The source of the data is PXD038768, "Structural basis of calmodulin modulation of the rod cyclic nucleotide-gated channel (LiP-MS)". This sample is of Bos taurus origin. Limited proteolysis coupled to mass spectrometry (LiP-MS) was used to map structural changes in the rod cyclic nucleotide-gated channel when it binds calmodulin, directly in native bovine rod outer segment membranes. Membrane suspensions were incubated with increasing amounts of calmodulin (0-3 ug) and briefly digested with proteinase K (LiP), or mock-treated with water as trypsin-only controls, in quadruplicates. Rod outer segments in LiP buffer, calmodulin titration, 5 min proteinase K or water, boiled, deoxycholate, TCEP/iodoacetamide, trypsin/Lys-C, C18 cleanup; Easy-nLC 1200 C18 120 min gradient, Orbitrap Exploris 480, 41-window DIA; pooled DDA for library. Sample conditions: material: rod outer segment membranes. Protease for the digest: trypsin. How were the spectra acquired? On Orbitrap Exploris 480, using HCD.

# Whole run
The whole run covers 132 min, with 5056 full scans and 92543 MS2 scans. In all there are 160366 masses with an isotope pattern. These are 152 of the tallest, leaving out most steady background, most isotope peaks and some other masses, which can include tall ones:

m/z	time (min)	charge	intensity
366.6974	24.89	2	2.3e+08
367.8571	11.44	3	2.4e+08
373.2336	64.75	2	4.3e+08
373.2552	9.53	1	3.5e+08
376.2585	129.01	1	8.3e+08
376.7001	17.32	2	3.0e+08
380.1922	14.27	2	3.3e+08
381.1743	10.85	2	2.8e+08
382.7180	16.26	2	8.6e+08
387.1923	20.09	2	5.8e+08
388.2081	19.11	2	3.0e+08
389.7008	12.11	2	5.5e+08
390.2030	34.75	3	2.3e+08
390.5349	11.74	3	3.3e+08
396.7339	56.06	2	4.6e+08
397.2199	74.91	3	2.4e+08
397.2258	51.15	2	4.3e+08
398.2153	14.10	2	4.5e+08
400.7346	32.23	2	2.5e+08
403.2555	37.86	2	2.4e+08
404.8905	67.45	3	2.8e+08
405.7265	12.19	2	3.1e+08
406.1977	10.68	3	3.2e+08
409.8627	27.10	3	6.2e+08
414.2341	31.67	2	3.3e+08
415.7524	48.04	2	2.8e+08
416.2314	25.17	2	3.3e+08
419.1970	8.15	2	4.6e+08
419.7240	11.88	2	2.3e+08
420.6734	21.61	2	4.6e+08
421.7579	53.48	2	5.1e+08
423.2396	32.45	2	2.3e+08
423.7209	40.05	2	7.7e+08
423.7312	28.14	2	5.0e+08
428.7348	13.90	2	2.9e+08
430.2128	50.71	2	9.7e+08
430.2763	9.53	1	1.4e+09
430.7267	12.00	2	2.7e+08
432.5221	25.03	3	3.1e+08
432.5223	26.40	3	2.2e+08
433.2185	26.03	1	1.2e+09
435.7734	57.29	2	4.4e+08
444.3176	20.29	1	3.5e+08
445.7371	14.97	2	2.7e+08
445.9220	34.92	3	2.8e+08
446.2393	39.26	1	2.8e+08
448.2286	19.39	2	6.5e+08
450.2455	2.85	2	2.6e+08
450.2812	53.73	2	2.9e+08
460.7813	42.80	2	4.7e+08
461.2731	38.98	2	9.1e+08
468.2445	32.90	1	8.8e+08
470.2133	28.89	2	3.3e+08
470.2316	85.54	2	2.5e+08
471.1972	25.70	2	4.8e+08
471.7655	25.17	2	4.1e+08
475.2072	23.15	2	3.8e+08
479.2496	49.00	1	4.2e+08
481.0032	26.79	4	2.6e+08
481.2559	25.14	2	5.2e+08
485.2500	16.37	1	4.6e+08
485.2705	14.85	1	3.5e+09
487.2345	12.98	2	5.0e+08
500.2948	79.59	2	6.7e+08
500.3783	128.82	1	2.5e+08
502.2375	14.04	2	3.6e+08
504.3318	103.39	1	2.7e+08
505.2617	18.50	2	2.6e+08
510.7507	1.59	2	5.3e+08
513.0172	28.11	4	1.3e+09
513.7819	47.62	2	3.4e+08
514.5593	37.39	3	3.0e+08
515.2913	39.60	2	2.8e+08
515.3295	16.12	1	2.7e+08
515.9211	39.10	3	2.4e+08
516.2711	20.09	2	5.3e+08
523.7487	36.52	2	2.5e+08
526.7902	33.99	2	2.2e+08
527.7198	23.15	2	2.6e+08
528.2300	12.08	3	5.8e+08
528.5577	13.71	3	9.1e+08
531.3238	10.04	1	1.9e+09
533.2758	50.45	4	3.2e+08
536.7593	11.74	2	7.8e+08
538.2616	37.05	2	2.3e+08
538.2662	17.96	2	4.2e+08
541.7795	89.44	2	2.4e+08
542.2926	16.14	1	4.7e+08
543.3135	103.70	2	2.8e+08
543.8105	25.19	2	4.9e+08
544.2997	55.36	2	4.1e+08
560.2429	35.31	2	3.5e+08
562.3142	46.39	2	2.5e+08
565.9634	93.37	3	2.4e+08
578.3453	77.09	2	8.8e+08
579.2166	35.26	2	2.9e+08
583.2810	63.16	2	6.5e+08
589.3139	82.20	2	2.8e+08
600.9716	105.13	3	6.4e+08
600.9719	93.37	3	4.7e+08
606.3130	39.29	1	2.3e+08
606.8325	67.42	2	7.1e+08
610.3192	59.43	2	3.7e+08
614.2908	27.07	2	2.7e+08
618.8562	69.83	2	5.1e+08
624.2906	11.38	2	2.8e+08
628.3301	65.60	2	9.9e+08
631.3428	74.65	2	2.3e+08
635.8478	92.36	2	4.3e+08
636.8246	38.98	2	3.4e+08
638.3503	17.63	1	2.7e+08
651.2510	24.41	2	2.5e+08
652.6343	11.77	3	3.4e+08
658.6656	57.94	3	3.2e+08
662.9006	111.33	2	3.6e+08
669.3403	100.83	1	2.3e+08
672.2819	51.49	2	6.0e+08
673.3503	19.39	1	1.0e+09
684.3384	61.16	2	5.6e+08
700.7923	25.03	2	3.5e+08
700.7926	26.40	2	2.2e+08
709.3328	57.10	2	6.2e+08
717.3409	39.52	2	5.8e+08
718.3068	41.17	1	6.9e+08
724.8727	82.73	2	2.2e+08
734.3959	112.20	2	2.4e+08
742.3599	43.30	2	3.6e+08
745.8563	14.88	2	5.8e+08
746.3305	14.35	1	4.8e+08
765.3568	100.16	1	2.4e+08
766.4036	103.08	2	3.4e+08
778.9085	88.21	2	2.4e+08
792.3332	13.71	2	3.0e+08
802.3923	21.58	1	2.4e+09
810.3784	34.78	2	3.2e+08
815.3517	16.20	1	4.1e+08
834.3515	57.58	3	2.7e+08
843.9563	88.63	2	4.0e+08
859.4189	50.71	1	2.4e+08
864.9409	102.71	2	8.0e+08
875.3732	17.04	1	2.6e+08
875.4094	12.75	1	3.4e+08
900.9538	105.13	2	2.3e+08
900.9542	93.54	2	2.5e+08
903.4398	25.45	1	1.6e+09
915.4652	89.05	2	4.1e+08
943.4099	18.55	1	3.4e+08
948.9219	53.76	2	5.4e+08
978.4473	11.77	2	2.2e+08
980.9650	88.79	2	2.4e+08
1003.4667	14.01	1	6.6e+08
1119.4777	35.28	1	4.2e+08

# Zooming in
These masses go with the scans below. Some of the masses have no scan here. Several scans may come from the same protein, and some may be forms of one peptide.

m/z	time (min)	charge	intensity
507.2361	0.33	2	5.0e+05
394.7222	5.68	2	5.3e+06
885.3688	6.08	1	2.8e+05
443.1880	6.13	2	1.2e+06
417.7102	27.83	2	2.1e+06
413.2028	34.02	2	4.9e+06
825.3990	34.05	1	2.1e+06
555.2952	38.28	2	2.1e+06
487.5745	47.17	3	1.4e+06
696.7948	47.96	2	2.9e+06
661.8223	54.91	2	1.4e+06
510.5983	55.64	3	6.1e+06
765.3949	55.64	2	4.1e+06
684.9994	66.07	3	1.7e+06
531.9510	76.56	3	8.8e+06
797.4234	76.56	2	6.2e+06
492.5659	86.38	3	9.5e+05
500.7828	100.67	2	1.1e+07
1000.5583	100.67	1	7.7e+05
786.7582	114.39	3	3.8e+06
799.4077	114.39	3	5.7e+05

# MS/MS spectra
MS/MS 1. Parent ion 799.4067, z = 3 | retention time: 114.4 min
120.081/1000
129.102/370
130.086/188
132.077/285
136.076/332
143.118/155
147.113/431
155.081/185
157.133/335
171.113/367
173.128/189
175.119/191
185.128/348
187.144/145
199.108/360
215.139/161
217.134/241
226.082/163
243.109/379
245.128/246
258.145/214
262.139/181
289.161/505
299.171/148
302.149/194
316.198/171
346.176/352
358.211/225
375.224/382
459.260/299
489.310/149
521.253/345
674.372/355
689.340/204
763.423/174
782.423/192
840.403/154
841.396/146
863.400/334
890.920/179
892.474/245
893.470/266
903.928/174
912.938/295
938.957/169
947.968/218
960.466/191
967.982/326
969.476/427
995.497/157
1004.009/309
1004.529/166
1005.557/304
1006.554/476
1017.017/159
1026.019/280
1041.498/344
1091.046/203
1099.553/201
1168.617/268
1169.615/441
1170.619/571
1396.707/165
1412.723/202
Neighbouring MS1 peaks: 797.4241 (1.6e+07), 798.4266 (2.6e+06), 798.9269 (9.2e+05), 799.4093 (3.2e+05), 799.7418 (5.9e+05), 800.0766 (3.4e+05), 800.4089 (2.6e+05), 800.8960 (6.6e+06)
Plausible peptides:
1) TPFLLVGTQIDLRDDPSTIEK with a calcium ion in place of two protons (+37.947 Da) (unlocalised): weak
From: Cell division control protein 42 homolog (CDC42, Q2KJ93), if the peptide is right
Labelled peaks:
imm F 120.081
y5^2 289.161
y1 147.113
y17^2 969.476
y1-H2O 129.102
a2 171.113
b2 199.108
y6 674.372
b3 346.176
y15^2 863.400
b4 459.260
y16^2 912.938
y18^2 1026.019
b11-NH3 1168.617
int. PFL 358.211
y2-H2O 258.145
y19-NH3^2 1091.046
y19^2 1099.553
y17-H2O^2 960.466
y1-NH3 130.086
y16-H2O^2 903.928
y18-H2O^2 1017.017

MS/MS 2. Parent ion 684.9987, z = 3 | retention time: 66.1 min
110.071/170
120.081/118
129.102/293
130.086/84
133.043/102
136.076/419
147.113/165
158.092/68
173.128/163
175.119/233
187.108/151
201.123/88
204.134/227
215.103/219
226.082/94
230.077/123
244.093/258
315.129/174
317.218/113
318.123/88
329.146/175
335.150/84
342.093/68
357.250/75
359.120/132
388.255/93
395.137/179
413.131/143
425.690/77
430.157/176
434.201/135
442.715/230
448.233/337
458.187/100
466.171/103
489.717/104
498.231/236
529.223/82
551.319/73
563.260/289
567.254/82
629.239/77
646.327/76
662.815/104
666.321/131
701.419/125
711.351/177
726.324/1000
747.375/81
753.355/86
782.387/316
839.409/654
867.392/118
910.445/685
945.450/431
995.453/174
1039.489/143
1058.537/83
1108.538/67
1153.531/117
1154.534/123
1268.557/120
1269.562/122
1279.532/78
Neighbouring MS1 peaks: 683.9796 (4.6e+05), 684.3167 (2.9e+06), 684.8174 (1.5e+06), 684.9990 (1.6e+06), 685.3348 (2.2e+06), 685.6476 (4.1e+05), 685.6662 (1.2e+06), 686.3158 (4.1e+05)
Plausible peptides:
1) KDHADVSNQLYAC[Carbamidomethyl]YAIGK: very strong
From: V-type proton ATPase subunit B, brain isoform (ATP6V1B2, P31408)
Labelled peaks:
y8 945.450
imm Y 136.076
y7 782.387
y1-H2O 129.102
b9^2 498.231
y2 204.134
int. YAC[Carbamidomethyl] 395.137
y6 711.351
b9 995.453
imm H 110.071
y1 147.113
y2-NH3 187.108
b8^2 434.201
b6 666.321
b8 867.392
y3 317.218
b12-H2O^2 662.815
b9-NH3^2 489.717
imm C(cam) 133.043
y4 388.255
b7 753.355
y1-NH3 130.086
y9 1058.537
b5 567.254
b8-NH3^2 425.690
y5 551.319
b10 1108.538

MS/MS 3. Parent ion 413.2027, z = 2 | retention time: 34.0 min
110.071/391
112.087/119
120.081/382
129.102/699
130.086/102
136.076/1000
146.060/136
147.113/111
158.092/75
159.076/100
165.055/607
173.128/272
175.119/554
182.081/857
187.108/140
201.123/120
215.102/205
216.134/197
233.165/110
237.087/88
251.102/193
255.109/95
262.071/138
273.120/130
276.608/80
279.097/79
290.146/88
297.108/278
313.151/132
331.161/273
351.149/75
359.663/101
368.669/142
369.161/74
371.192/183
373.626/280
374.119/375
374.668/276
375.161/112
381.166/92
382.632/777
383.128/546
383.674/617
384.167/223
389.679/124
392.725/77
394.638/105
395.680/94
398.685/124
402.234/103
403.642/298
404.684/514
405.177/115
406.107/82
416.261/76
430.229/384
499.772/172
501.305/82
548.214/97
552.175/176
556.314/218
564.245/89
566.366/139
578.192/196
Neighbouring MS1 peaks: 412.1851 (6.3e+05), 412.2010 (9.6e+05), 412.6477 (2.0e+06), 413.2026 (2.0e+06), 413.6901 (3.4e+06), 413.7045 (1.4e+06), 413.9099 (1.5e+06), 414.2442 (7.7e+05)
Plausible peptides:
1) SKDVVDY: very strong
From: V-type proton ATPase subunit B, brain isoform (ATP6V1B2, P31408)
Labelled peaks:
imm Y 136.076
y1 182.081
b4 430.229
y2 297.108
b3 331.161
b2 216.134
b3-H2O 313.151
a4 402.234
y2-H2O 279.097

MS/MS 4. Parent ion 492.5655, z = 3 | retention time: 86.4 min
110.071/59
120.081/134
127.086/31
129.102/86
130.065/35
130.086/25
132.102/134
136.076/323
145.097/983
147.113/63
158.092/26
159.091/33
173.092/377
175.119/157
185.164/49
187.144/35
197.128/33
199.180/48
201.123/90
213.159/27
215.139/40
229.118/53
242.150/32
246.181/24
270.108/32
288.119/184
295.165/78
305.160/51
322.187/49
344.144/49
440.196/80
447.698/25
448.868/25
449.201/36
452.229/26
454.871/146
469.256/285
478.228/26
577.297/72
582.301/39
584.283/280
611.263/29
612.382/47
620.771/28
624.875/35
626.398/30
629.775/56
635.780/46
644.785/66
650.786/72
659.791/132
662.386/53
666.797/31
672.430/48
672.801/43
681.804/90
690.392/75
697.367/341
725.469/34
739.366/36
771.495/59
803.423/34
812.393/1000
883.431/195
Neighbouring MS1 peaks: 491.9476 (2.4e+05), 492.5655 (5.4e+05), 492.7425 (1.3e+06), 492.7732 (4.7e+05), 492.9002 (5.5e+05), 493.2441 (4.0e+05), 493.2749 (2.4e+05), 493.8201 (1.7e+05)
Plausible peptides: no confident match

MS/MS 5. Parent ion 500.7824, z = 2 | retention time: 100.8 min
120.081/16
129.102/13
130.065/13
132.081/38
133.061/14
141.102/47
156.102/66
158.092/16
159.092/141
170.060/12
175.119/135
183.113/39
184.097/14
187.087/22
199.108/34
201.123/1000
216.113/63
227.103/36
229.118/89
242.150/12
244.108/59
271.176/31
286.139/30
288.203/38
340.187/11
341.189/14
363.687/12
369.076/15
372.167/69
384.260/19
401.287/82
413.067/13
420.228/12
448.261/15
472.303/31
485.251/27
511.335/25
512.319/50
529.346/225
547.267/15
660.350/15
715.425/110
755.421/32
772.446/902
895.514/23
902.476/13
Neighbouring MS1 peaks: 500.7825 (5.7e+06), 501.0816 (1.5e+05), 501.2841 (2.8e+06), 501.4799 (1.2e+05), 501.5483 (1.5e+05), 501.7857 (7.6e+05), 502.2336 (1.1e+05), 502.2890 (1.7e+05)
Plausible peptides:
1) DIGWQLLR: very strong
From: V-type proton ATPase subunit B, brain isoform (ATP6V1B2, P31408)
Labelled peaks:
a2 201.123
y6 772.446
y4 529.346
imm W 159.092
y1 175.119
y5 715.425
b2 229.118
y3 401.287
int. GWQ 372.167
int. GW-CO 216.113
int. GW 244.108
y4-NH3 512.319
y2 288.203
y6-NH3 755.421
y2-NH3 271.176
b3 286.139
int. IGWQ 485.251
y4-H2O 511.335
y3-NH3 384.260
y1-NH3 158.092
int. QL 242.150

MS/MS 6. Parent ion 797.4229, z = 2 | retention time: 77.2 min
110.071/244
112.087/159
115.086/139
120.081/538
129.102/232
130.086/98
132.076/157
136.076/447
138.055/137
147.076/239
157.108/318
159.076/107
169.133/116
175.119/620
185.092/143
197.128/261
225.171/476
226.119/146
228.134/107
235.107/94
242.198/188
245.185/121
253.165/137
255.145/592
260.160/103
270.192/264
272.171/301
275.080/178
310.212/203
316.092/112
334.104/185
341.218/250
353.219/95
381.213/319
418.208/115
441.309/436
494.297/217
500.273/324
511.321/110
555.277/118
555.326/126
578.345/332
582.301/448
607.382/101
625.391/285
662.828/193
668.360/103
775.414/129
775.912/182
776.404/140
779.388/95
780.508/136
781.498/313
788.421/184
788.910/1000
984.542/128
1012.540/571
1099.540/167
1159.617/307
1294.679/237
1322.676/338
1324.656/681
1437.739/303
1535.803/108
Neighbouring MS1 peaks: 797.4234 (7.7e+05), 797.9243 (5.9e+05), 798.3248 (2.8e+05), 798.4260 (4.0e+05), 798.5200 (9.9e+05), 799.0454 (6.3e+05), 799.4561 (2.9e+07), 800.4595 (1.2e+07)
Plausible peptides:
1) RIPQSTLSEFYPR: very strong
From: V-type proton ATPase subunit B, brain isoform (ATP6V1B2, P31408)
Labelled peaks:
precursor-NH3^2 788.910
y11 1324.656
y1 175.119
y2-NH3 255.145
b9 1012.540
imm F 120.081
y4 582.301
imm Y 136.076
b11 1322.676
y1-H2O 157.108
b10 1159.617
y12 1437.739
y2 272.171
b2 270.192
a11 1294.679
y11^2 662.828
a2 242.198
precursor-H2O^2 788.421
y9 1099.540
imm R-NH3 112.087
int. PQ 226.119
b2-NH3 253.165
a9 984.542
y3-NH3 418.208

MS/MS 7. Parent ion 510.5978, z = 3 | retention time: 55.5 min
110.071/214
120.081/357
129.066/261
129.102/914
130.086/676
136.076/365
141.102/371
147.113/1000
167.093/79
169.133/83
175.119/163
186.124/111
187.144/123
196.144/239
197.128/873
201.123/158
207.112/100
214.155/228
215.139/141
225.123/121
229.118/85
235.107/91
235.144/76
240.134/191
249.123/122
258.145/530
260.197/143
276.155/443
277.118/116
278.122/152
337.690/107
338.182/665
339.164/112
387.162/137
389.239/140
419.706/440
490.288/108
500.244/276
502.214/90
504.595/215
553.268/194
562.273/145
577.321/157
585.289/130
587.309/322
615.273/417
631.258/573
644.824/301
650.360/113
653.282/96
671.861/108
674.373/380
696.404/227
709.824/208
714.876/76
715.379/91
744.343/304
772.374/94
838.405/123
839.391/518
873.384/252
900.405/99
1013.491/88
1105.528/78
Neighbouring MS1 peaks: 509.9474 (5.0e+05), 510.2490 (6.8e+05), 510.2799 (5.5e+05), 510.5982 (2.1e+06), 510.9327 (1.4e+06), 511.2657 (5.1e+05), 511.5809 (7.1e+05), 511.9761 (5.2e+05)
Plausible peptides:
1) QIDLRDDPSTIEK: very strong
From: Cell division control protein 42 homolog (CDC42, Q2KJ93)
Labelled peaks:
y1 147.113
y1-H2O 129.102
y1-NH3 130.086
y2-H2O 258.145
b7-NH3 839.391
y2 276.155
b7-H2O^2 419.706
y6 674.373
y10^2 587.309
y11^2 644.824
int. DLRD 500.244
a2 214.155
precursor-H2O^3 504.595
y5 577.321
b10-H2O^2 562.273
y3 389.239
int. RDD 387.162
b7-H2O 838.405
b2-NH3 225.123
b3-H2O 339.164
y4 490.288
y6^2 337.690
y7-NH3 772.374

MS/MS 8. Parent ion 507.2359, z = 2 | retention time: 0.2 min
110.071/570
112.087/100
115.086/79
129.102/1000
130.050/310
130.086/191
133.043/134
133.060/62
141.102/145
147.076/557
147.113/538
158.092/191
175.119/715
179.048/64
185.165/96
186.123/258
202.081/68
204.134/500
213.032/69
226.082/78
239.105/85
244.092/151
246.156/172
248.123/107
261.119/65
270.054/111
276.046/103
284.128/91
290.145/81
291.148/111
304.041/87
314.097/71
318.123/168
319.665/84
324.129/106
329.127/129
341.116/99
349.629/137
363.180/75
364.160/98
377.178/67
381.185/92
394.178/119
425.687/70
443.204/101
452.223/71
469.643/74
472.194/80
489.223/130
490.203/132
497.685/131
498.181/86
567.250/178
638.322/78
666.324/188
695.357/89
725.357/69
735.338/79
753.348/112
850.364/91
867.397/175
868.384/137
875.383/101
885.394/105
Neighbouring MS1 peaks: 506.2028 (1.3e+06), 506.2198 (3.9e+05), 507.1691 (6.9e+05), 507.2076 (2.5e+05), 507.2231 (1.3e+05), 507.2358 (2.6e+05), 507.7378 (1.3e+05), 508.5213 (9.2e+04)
Against scan 2, this peptide measures about 1039.52 Da lighter. The peaks in common include scan 2's b5, b6, b7 and b8.
Plausible peptides:
1) KDHADVSNQ: very strong
From: V-type proton ATPase subunit B, brain isoform (ATP6V1B2, P31408)
Labelled peaks:
imm H 110.071
y1 147.076
y1-NH3 130.050
b6 666.324
b5 567.250
b8 867.397
y2-NH3 244.092
b7 753.348
int. DHA 324.129
b3-NH3 364.160
b3 381.185
b5^2 284.128
b8-NH3 850.364
b7-H2O 735.338
a6 638.322
b3-H2O 363.180
b4 452.223
b8-NH3^2 425.687
a7 725.357
b7^2 377.178
y2 261.119

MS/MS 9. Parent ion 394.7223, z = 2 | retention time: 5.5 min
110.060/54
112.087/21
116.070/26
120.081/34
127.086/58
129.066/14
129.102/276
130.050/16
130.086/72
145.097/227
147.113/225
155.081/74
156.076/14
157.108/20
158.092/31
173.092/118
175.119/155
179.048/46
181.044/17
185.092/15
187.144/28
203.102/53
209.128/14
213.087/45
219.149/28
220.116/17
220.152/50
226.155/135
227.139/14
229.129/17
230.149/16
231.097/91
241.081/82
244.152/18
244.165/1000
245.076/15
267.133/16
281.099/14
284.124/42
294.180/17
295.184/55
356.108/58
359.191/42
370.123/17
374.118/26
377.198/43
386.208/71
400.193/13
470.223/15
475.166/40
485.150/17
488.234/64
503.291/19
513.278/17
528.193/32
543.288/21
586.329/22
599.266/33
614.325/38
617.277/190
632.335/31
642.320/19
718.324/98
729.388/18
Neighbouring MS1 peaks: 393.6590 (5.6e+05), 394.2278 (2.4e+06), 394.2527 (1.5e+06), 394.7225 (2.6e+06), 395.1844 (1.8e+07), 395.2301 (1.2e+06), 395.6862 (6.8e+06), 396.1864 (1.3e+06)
Plausible peptides:
1) REVSAAR: weak
From: V-type proton ATPase subunit B, brain isoform (ATP6V1B2, P31408) (or a close relative), if the peptide is right
Labelled peaks:
y1 175.119
precursor-NH3^2 386.208
b6 614.325
y6 632.335
y1-NH3 158.092
a6 586.329
imm R-NH3 112.087
b5 543.288
y1-H2O 157.108
y5 503.291
y2-NH3 229.129

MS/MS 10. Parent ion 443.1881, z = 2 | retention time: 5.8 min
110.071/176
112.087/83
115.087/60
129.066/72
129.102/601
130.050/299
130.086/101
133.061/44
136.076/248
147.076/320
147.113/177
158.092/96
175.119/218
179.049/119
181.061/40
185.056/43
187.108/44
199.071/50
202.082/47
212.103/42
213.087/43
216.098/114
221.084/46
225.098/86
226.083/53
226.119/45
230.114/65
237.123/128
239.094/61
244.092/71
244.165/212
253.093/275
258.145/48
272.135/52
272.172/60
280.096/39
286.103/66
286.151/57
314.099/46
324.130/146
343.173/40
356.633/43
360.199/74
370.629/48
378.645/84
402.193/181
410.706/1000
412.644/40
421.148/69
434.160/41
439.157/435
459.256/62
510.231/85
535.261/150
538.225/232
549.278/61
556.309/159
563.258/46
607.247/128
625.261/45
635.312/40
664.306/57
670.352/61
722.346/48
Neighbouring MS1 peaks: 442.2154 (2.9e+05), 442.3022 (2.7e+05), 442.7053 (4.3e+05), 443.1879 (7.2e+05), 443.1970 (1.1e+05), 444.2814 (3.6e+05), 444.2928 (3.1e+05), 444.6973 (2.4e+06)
Relative to scan 8, this peptide measures about 128.10 Da lighter. Shared peaks include scan 8's y1. Moved by the same mass: scan 8's b3 to 253.093 (b2 here), b4 to 324.130 (b3 here), b5 to 439.157 (b4 here), b6 to 538.225 (b5 here), b7 to 625.261 (b6 here).
Plausible peptides:
1) DHADVSNQ: very strong
From: V-type proton ATPase subunit B, brain isoform (ATP6V1B2, P31408)
Labelled peaks:
b4 439.157
y1 147.076
y1-NH3 130.050
b2 253.093
b5 538.225
imm H 110.071
b3 324.130
b6-H2O 607.247
a2 225.098
a5 510.231
y1-H2O 129.066
y2-NH3 244.092
b4-H2O 421.148
b6 625.261

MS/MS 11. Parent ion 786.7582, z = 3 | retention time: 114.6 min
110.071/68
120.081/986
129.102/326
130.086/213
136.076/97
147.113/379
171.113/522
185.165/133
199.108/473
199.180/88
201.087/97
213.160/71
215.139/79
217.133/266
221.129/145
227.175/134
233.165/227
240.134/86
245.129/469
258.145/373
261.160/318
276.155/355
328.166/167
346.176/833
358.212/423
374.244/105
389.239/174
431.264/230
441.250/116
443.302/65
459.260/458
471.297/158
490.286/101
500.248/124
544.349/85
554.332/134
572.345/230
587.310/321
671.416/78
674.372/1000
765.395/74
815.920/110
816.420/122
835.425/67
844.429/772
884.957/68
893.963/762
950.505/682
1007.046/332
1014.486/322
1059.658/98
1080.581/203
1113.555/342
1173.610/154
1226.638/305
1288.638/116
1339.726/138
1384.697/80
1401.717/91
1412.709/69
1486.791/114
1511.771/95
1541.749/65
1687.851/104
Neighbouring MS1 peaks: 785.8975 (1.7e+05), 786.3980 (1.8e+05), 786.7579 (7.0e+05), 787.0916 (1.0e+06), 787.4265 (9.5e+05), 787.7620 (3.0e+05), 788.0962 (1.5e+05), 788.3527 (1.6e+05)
Against scan 7, this peptide measures about 828.48 Da heavier. Recurring here: scan 7's y1, y2, y3, y4, y6 and y10^2.
Plausible peptides:
1) TPFLLVGTQIDLRDDPSTIEK: very strong
From: Cell division control protein 42 homolog (CDC42, Q2KJ93)
Labelled peaks:
y6 674.372
imm F 120.081
b3 346.176
y15^2 844.429
y16^2 893.963
y17^2 950.505
a2 171.113
b2 199.108
int. PF 245.129
b4 459.260
int. PFL 358.212
y1 147.113
y2-H2O 258.145
y2 276.155
y18^2 1007.046
y1-H2O 129.102
y10^2 587.310
int. FL 261.160
int. PF-CO 217.133
b5 572.345
a4 431.264
int. FL-CO 233.165
y1-NH3 130.086
y19^2 1080.581
y3 389.239
b3-H2O 328.166
int. PFLL 471.297
y10 1173.610
int. LL 227.175
b5-H2O 554.332
int. LV-CO 185.165
int. DLRD 500.248
y14^2 13C 816.420
y11 1288.638
b4-H2O 441.250
y14^2 815.920
int. FLL 374.244
y15 1687.851
y4 490.286
y13-H2O 1511.771
y12 1401.717
int. LL-CO 199.180
a5 544.349
y12-NH3 1384.697
int. TI 215.139
b6 671.416
y13^2 765.395
int. LV 213.160
y16-H2O^2 884.957
y15-H2O^2 835.425

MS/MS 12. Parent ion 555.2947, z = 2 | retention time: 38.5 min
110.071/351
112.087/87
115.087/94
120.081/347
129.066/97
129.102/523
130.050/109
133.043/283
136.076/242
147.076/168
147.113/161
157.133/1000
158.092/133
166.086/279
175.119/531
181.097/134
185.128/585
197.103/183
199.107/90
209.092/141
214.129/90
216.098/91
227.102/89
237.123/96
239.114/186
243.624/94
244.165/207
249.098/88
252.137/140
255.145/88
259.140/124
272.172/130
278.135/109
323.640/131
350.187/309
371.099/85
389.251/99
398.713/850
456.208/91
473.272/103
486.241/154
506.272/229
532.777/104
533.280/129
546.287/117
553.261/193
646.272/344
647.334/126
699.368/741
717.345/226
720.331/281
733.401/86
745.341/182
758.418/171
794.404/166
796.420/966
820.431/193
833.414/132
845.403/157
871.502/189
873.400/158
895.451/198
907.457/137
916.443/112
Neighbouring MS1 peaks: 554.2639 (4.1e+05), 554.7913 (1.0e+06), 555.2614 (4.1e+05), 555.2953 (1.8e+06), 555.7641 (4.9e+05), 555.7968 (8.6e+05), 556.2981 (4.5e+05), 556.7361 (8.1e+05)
Plausible peptides:
1) ALEPPETQPK: very strong
From: a variant or close relative of Cell division control protein 42 homolog (CDC42, Q2KJ93)
Labelled peaks:
a2 157.133
y7 796.420
y7^2 398.713
y6 699.368
b2 185.128
y1-H2O 129.102
y6^2 350.187
y2 244.165
int. PPETQ 553.261
y1 147.113
y8-H2O 907.457
precursor-H2O^2 546.287
y4 473.272
int. PETQ 456.208

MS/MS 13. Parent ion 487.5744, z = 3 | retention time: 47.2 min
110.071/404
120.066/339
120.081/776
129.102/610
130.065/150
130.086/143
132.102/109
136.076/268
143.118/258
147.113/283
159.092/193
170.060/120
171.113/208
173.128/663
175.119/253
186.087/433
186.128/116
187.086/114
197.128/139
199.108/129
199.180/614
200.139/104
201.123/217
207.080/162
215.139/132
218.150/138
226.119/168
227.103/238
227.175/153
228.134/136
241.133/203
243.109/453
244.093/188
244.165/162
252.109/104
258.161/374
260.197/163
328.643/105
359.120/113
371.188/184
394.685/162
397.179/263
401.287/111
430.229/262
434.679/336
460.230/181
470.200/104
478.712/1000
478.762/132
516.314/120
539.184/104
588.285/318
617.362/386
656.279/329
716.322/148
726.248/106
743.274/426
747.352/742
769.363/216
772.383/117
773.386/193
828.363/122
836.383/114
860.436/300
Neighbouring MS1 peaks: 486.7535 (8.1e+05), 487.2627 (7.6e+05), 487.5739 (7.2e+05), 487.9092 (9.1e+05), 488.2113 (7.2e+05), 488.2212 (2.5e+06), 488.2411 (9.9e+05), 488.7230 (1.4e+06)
Plausible peptides:
1) WVPEITH[Carbamidomethyl]HC[Carbamidomethyl]PK: very weak
2) WVPEITHH[Carbamidomethyl]C[Carbamidomethyl]PK: very weak
From: Cell division control protein 42 homolog (CDC42, Q2KJ93), if the peptide is right
Labelled peaks under the best match:
y1-H2O 129.102
imm H 110.071
a2 258.161
y9^2 588.285
y1 147.113
imm W 159.092
y2 244.165
y1-NH3 130.086
y6 836.383

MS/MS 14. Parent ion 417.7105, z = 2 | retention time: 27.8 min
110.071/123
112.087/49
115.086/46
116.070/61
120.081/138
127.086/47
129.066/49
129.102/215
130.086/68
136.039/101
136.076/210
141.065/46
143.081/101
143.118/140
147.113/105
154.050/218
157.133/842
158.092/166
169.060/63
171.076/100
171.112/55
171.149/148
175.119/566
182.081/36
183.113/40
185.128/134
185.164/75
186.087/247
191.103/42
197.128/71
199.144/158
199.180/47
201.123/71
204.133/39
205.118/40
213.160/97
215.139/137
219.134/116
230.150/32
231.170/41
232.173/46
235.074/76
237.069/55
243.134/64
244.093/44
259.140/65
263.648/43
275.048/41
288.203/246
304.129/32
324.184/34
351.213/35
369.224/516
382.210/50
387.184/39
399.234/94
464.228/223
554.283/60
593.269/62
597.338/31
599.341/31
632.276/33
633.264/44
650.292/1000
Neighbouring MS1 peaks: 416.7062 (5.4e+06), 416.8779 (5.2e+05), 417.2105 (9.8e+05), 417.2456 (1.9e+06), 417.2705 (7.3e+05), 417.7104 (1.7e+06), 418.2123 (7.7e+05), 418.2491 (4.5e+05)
Plausible peptides:
1) AIGEGMTR: very strong
From: V-type proton ATPase subunit B, brain isoform (ATP6V1B2, P31408) (or a close relative)
Labelled peaks:
y6 650.292
a2 157.133
y1 175.119
y4 464.228
y1-NH3 158.092
b2 185.128
y2-NH3 259.140
y5 593.269
imm R-NH3 112.087
int. GEG 244.093
y6-NH3 633.264
y6-H2O 632.276

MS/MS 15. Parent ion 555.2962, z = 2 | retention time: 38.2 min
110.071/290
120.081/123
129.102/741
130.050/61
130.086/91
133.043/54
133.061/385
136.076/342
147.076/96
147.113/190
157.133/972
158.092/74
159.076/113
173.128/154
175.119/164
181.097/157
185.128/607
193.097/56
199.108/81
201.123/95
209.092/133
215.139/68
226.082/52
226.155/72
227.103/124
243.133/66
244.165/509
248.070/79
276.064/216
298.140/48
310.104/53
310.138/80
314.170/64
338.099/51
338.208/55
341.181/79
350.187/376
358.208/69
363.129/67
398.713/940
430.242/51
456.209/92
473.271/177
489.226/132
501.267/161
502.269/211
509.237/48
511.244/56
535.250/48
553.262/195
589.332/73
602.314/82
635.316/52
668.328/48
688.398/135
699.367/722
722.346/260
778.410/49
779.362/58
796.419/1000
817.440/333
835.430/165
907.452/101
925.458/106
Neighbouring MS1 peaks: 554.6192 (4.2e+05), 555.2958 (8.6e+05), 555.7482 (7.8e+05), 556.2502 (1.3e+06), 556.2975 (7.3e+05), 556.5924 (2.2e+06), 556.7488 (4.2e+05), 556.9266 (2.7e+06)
The same precursor as scan 12 and at about the same time. The peaks in common include that scan's b2, y1, y2, y4, y6, y6^2, y7 and y7^2.
Plausible peptides:
1) ALEPPETQPK: very strong
From: a variant or close relative of Cell division control protein 42 homolog (CDC42, Q2KJ93)
Labelled peaks:
y7 796.419
a2 157.133
y7^2 398.713
y1-H2O 129.102
y6 699.367
b2 185.128
y2 244.165
y6^2 350.187
int. PPETQ 553.262
y1 147.113
y4 473.271
int. EP-H2O 209.092
int. EP 227.103
y8 925.458
y8-H2O 907.452
int. PETQ 456.209
y1-NH3 130.086
y5 602.314
int. EP-CO 199.108
y6-H2O^2 341.181
y2-H2O 226.155
int. LE-CO 215.139
int. LE 243.133
b3 314.170
y7-H2O 778.410

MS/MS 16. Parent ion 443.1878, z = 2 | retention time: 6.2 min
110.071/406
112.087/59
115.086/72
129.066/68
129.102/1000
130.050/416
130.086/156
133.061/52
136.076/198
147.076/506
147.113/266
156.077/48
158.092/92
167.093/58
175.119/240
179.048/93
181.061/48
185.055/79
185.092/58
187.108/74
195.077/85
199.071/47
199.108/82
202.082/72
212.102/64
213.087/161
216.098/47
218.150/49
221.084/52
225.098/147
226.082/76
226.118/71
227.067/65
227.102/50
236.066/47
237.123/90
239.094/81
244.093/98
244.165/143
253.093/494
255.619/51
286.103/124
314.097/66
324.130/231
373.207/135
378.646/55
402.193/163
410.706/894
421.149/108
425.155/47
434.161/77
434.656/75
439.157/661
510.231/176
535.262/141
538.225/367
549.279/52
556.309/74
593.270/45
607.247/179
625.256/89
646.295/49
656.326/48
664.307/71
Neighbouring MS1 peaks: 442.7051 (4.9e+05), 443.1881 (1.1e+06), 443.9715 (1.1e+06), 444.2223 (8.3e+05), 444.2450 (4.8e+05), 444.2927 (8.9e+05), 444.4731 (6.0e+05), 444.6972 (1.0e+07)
The same precursor as scan 10 and at about the same time. Recurring here: that scan's b2, b3, b4, b5, b6 and y1.
Plausible peptides:
1) DHADVSNQ: very strong
From: V-type proton ATPase subunit B, brain isoform (ATP6V1B2, P31408)
Labelled peaks:
b4 439.157
y1 147.076
b2 253.093
y1-NH3 130.050
imm H 110.071
b5 538.225
b3 324.130
b6-H2O 607.247
a5 510.231
a2 225.098
b4-H2O 421.149
y2-NH3 244.093
b6 625.256
y1-H2O 129.066

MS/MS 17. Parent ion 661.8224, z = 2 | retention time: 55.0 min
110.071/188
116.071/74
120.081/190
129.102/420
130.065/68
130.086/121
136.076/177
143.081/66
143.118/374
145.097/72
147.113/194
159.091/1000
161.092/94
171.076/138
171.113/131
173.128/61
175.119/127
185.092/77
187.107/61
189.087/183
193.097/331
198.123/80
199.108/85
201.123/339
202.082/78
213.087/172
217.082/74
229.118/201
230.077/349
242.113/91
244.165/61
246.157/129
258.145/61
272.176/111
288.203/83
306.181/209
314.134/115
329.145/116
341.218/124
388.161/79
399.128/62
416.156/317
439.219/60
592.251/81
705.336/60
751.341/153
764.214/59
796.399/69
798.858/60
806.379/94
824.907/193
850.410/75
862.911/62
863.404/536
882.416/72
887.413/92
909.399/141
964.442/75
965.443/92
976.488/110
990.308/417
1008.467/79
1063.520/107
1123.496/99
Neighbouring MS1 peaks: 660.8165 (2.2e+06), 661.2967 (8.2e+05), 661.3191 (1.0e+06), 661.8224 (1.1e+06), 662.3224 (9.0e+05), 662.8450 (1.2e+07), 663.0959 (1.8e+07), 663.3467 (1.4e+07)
Plausible peptides:
1) TSASIGTLC[Carbamidomethyl]ADAR: very strong
From: Myelin proteolipid protein (PLP1, P04116)
Labelled peaks:
y8 863.404
b2 189.087
b2-H2O 171.076
y2 246.157
y1 175.119
b4-H2O 329.145
y9 976.488
y10 1063.520
a2 161.092
y7 806.379
b3-H2O 242.113
y5 592.251
y6 705.336

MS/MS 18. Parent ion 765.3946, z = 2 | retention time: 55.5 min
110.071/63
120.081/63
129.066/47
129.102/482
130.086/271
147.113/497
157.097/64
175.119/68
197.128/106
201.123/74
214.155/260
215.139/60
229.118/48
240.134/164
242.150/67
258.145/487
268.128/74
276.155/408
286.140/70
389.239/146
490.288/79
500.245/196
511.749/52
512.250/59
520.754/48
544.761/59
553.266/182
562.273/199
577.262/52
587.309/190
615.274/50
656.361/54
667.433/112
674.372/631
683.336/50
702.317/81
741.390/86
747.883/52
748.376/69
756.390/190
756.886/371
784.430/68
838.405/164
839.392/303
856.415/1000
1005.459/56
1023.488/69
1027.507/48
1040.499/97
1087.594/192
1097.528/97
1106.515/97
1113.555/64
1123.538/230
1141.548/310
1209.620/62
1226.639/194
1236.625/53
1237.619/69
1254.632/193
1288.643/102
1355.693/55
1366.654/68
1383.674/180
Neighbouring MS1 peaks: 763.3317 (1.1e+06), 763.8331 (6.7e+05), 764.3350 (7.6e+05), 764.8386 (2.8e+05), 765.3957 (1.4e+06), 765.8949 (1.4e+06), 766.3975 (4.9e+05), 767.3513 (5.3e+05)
The same neutral mass as scan 7, at another charge and at about the same time. Recurring here: scan 7's y1, y2, y3, y4, y6 and y10^2.
Plausible peptides:
1) QIDLRDDPSTIEK: very strong
From: Cell division control protein 42 homolog (CDC42, Q2KJ93)
Labelled peaks:
b7 856.415
y6 674.372
y1 147.113
y2-H2O 258.145
y1-H2O 129.102
y2 276.155
precursor-NH3^2 756.886
b10 1141.548
b7-NH3 839.392
y1-NH3 130.086
a2 214.155
b10-H2O 1123.538
b10-H2O^2 562.273
int. DLRD 500.245
a11 1226.639
b11 1254.632
y10^2 587.309
precursor-H2O^2 756.390
b12 1383.674
b7-H2O 838.405
y3 389.239
int. TI-H2O 197.128
y11 1288.643
b9 1040.499
b6 741.390
y4 490.288
int. PST-H2O 268.128
int. ID-CO 201.123
int. PST 286.140
b11-H2O 13C 1237.619
b12-NH3 1366.654
b2 242.150
a10 1113.555
int. TI 215.139
b9-H2O^2 13C 512.250
y6-H2O 656.361
b11-H2O 1236.625
b9-H2O^2 511.749
b12-H2O^2 683.336
int. ID 229.118
b9^2 520.754

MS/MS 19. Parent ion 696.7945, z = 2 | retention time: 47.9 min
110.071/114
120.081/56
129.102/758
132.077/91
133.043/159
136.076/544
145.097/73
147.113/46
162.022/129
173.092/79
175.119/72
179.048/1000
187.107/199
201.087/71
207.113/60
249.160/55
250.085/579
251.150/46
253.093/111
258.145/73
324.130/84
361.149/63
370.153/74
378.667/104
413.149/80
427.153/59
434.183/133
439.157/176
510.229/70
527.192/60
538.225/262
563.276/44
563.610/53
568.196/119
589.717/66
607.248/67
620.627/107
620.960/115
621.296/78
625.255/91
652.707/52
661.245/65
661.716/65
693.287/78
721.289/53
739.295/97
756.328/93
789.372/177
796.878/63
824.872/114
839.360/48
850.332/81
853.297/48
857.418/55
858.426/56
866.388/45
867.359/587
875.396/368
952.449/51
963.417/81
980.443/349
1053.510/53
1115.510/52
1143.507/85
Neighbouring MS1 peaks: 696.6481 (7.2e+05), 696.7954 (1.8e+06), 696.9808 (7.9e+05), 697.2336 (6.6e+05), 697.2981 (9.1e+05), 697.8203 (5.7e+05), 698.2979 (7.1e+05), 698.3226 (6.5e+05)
Relative to scan 10, this peptide measures about 507.21 Da heavier. The peaks in common include that scan's b2, b3, b4, b5 and b6.
Plausible peptides:
1) DHADVSNQLYAC[Carbamidomethyl]: very strong
From: V-type proton ATPase subunit B, brain isoform (ATP6V1B2, P31408)
Labelled peaks:
y1 179.048
b8 867.359
y2 250.085
imm Y 136.076
b9 980.443
b5 538.225
int. VS 187.107
b4 439.157
imm C(cam) 133.043
b8^2 434.183
imm H 110.071
b2 253.093
b7 739.295
b6 625.255
b10 1143.507
b3 324.130
b8-NH3 850.332
b9-NH3 963.417
y3 413.149
b7^2 370.153
a5 510.229
b6-H2O 607.248
b7-H2O^2 361.149
b7-H2O 721.289
a10 1115.510
a9 952.449
a8 839.360

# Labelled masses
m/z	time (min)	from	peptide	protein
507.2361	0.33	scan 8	KDHADVSNQ	ATP6V1B2
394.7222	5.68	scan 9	REVSAAR (uncertain)	ATP6V1B2 (or a close relative), if the peptide is right
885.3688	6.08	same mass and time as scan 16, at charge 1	DHADVSNQ	ATP6V1B2
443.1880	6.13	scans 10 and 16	DHADVSNQ	ATP6V1B2
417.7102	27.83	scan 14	AIGEGMTR	ATP6V1B2 (or a close relative)
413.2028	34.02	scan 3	SKDVVDY	ATP6V1B2
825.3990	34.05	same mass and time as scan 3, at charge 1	SKDVVDY	ATP6V1B2
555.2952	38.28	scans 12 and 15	ALEPPETQPK	a variant or close relative of CDC42
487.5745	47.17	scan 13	WVPEITH[Carbamidomethyl]HC[Carbamidomethyl]PK (only a guess)	CDC42, if the peptide is right
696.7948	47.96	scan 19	DHADVSNQLYAC[Carbamidomethyl]	ATP6V1B2
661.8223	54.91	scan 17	TSASIGTLC[Carbamidomethyl]ADAR	PLP1
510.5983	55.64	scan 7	QIDLRDDPSTIEK	CDC42
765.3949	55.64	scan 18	QIDLRDDPSTIEK	CDC42
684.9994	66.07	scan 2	KDHADVSNQLYAC[Carbamidomethyl]YAIGK	ATP6V1B2
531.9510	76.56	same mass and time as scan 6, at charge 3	RIPQSTLSEFYPR	ATP6V1B2
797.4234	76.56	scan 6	RIPQSTLSEFYPR	ATP6V1B2
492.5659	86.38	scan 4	unassigned	-
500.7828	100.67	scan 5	DIGWQLLR	ATP6V1B2
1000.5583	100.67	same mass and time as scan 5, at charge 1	DIGWQLLR	ATP6V1B2
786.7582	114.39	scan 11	TPFLLVGTQIDLRDDPSTIEK	CDC42
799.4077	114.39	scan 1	TPFLLVGTQIDLRDDPSTIEK with a calcium ion in place of two protons (+37.947 Da); the site is not settled (only a guess)	CDC42, if the peptide is right

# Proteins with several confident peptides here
- Scans 2, 3, 5, 6, 8, 10, 14, 16 and 19: 8 peptides of V-type proton ATPase subunit B, brain isoform (ATP6V1B2, P31408). These scans cover residues 216-222, 405-430, 478-485 and 494-506 of its 511 residues. 1 of the peptides could also come from a close relative. Scan 9 may belong here too.
- Scans 7, 11, 12, 15 and 18: 3 peptides of Cell division control protein 42 homolog (CDC42, Q2KJ93) or of its close relatives. Scans 1 and 13 may belong here too.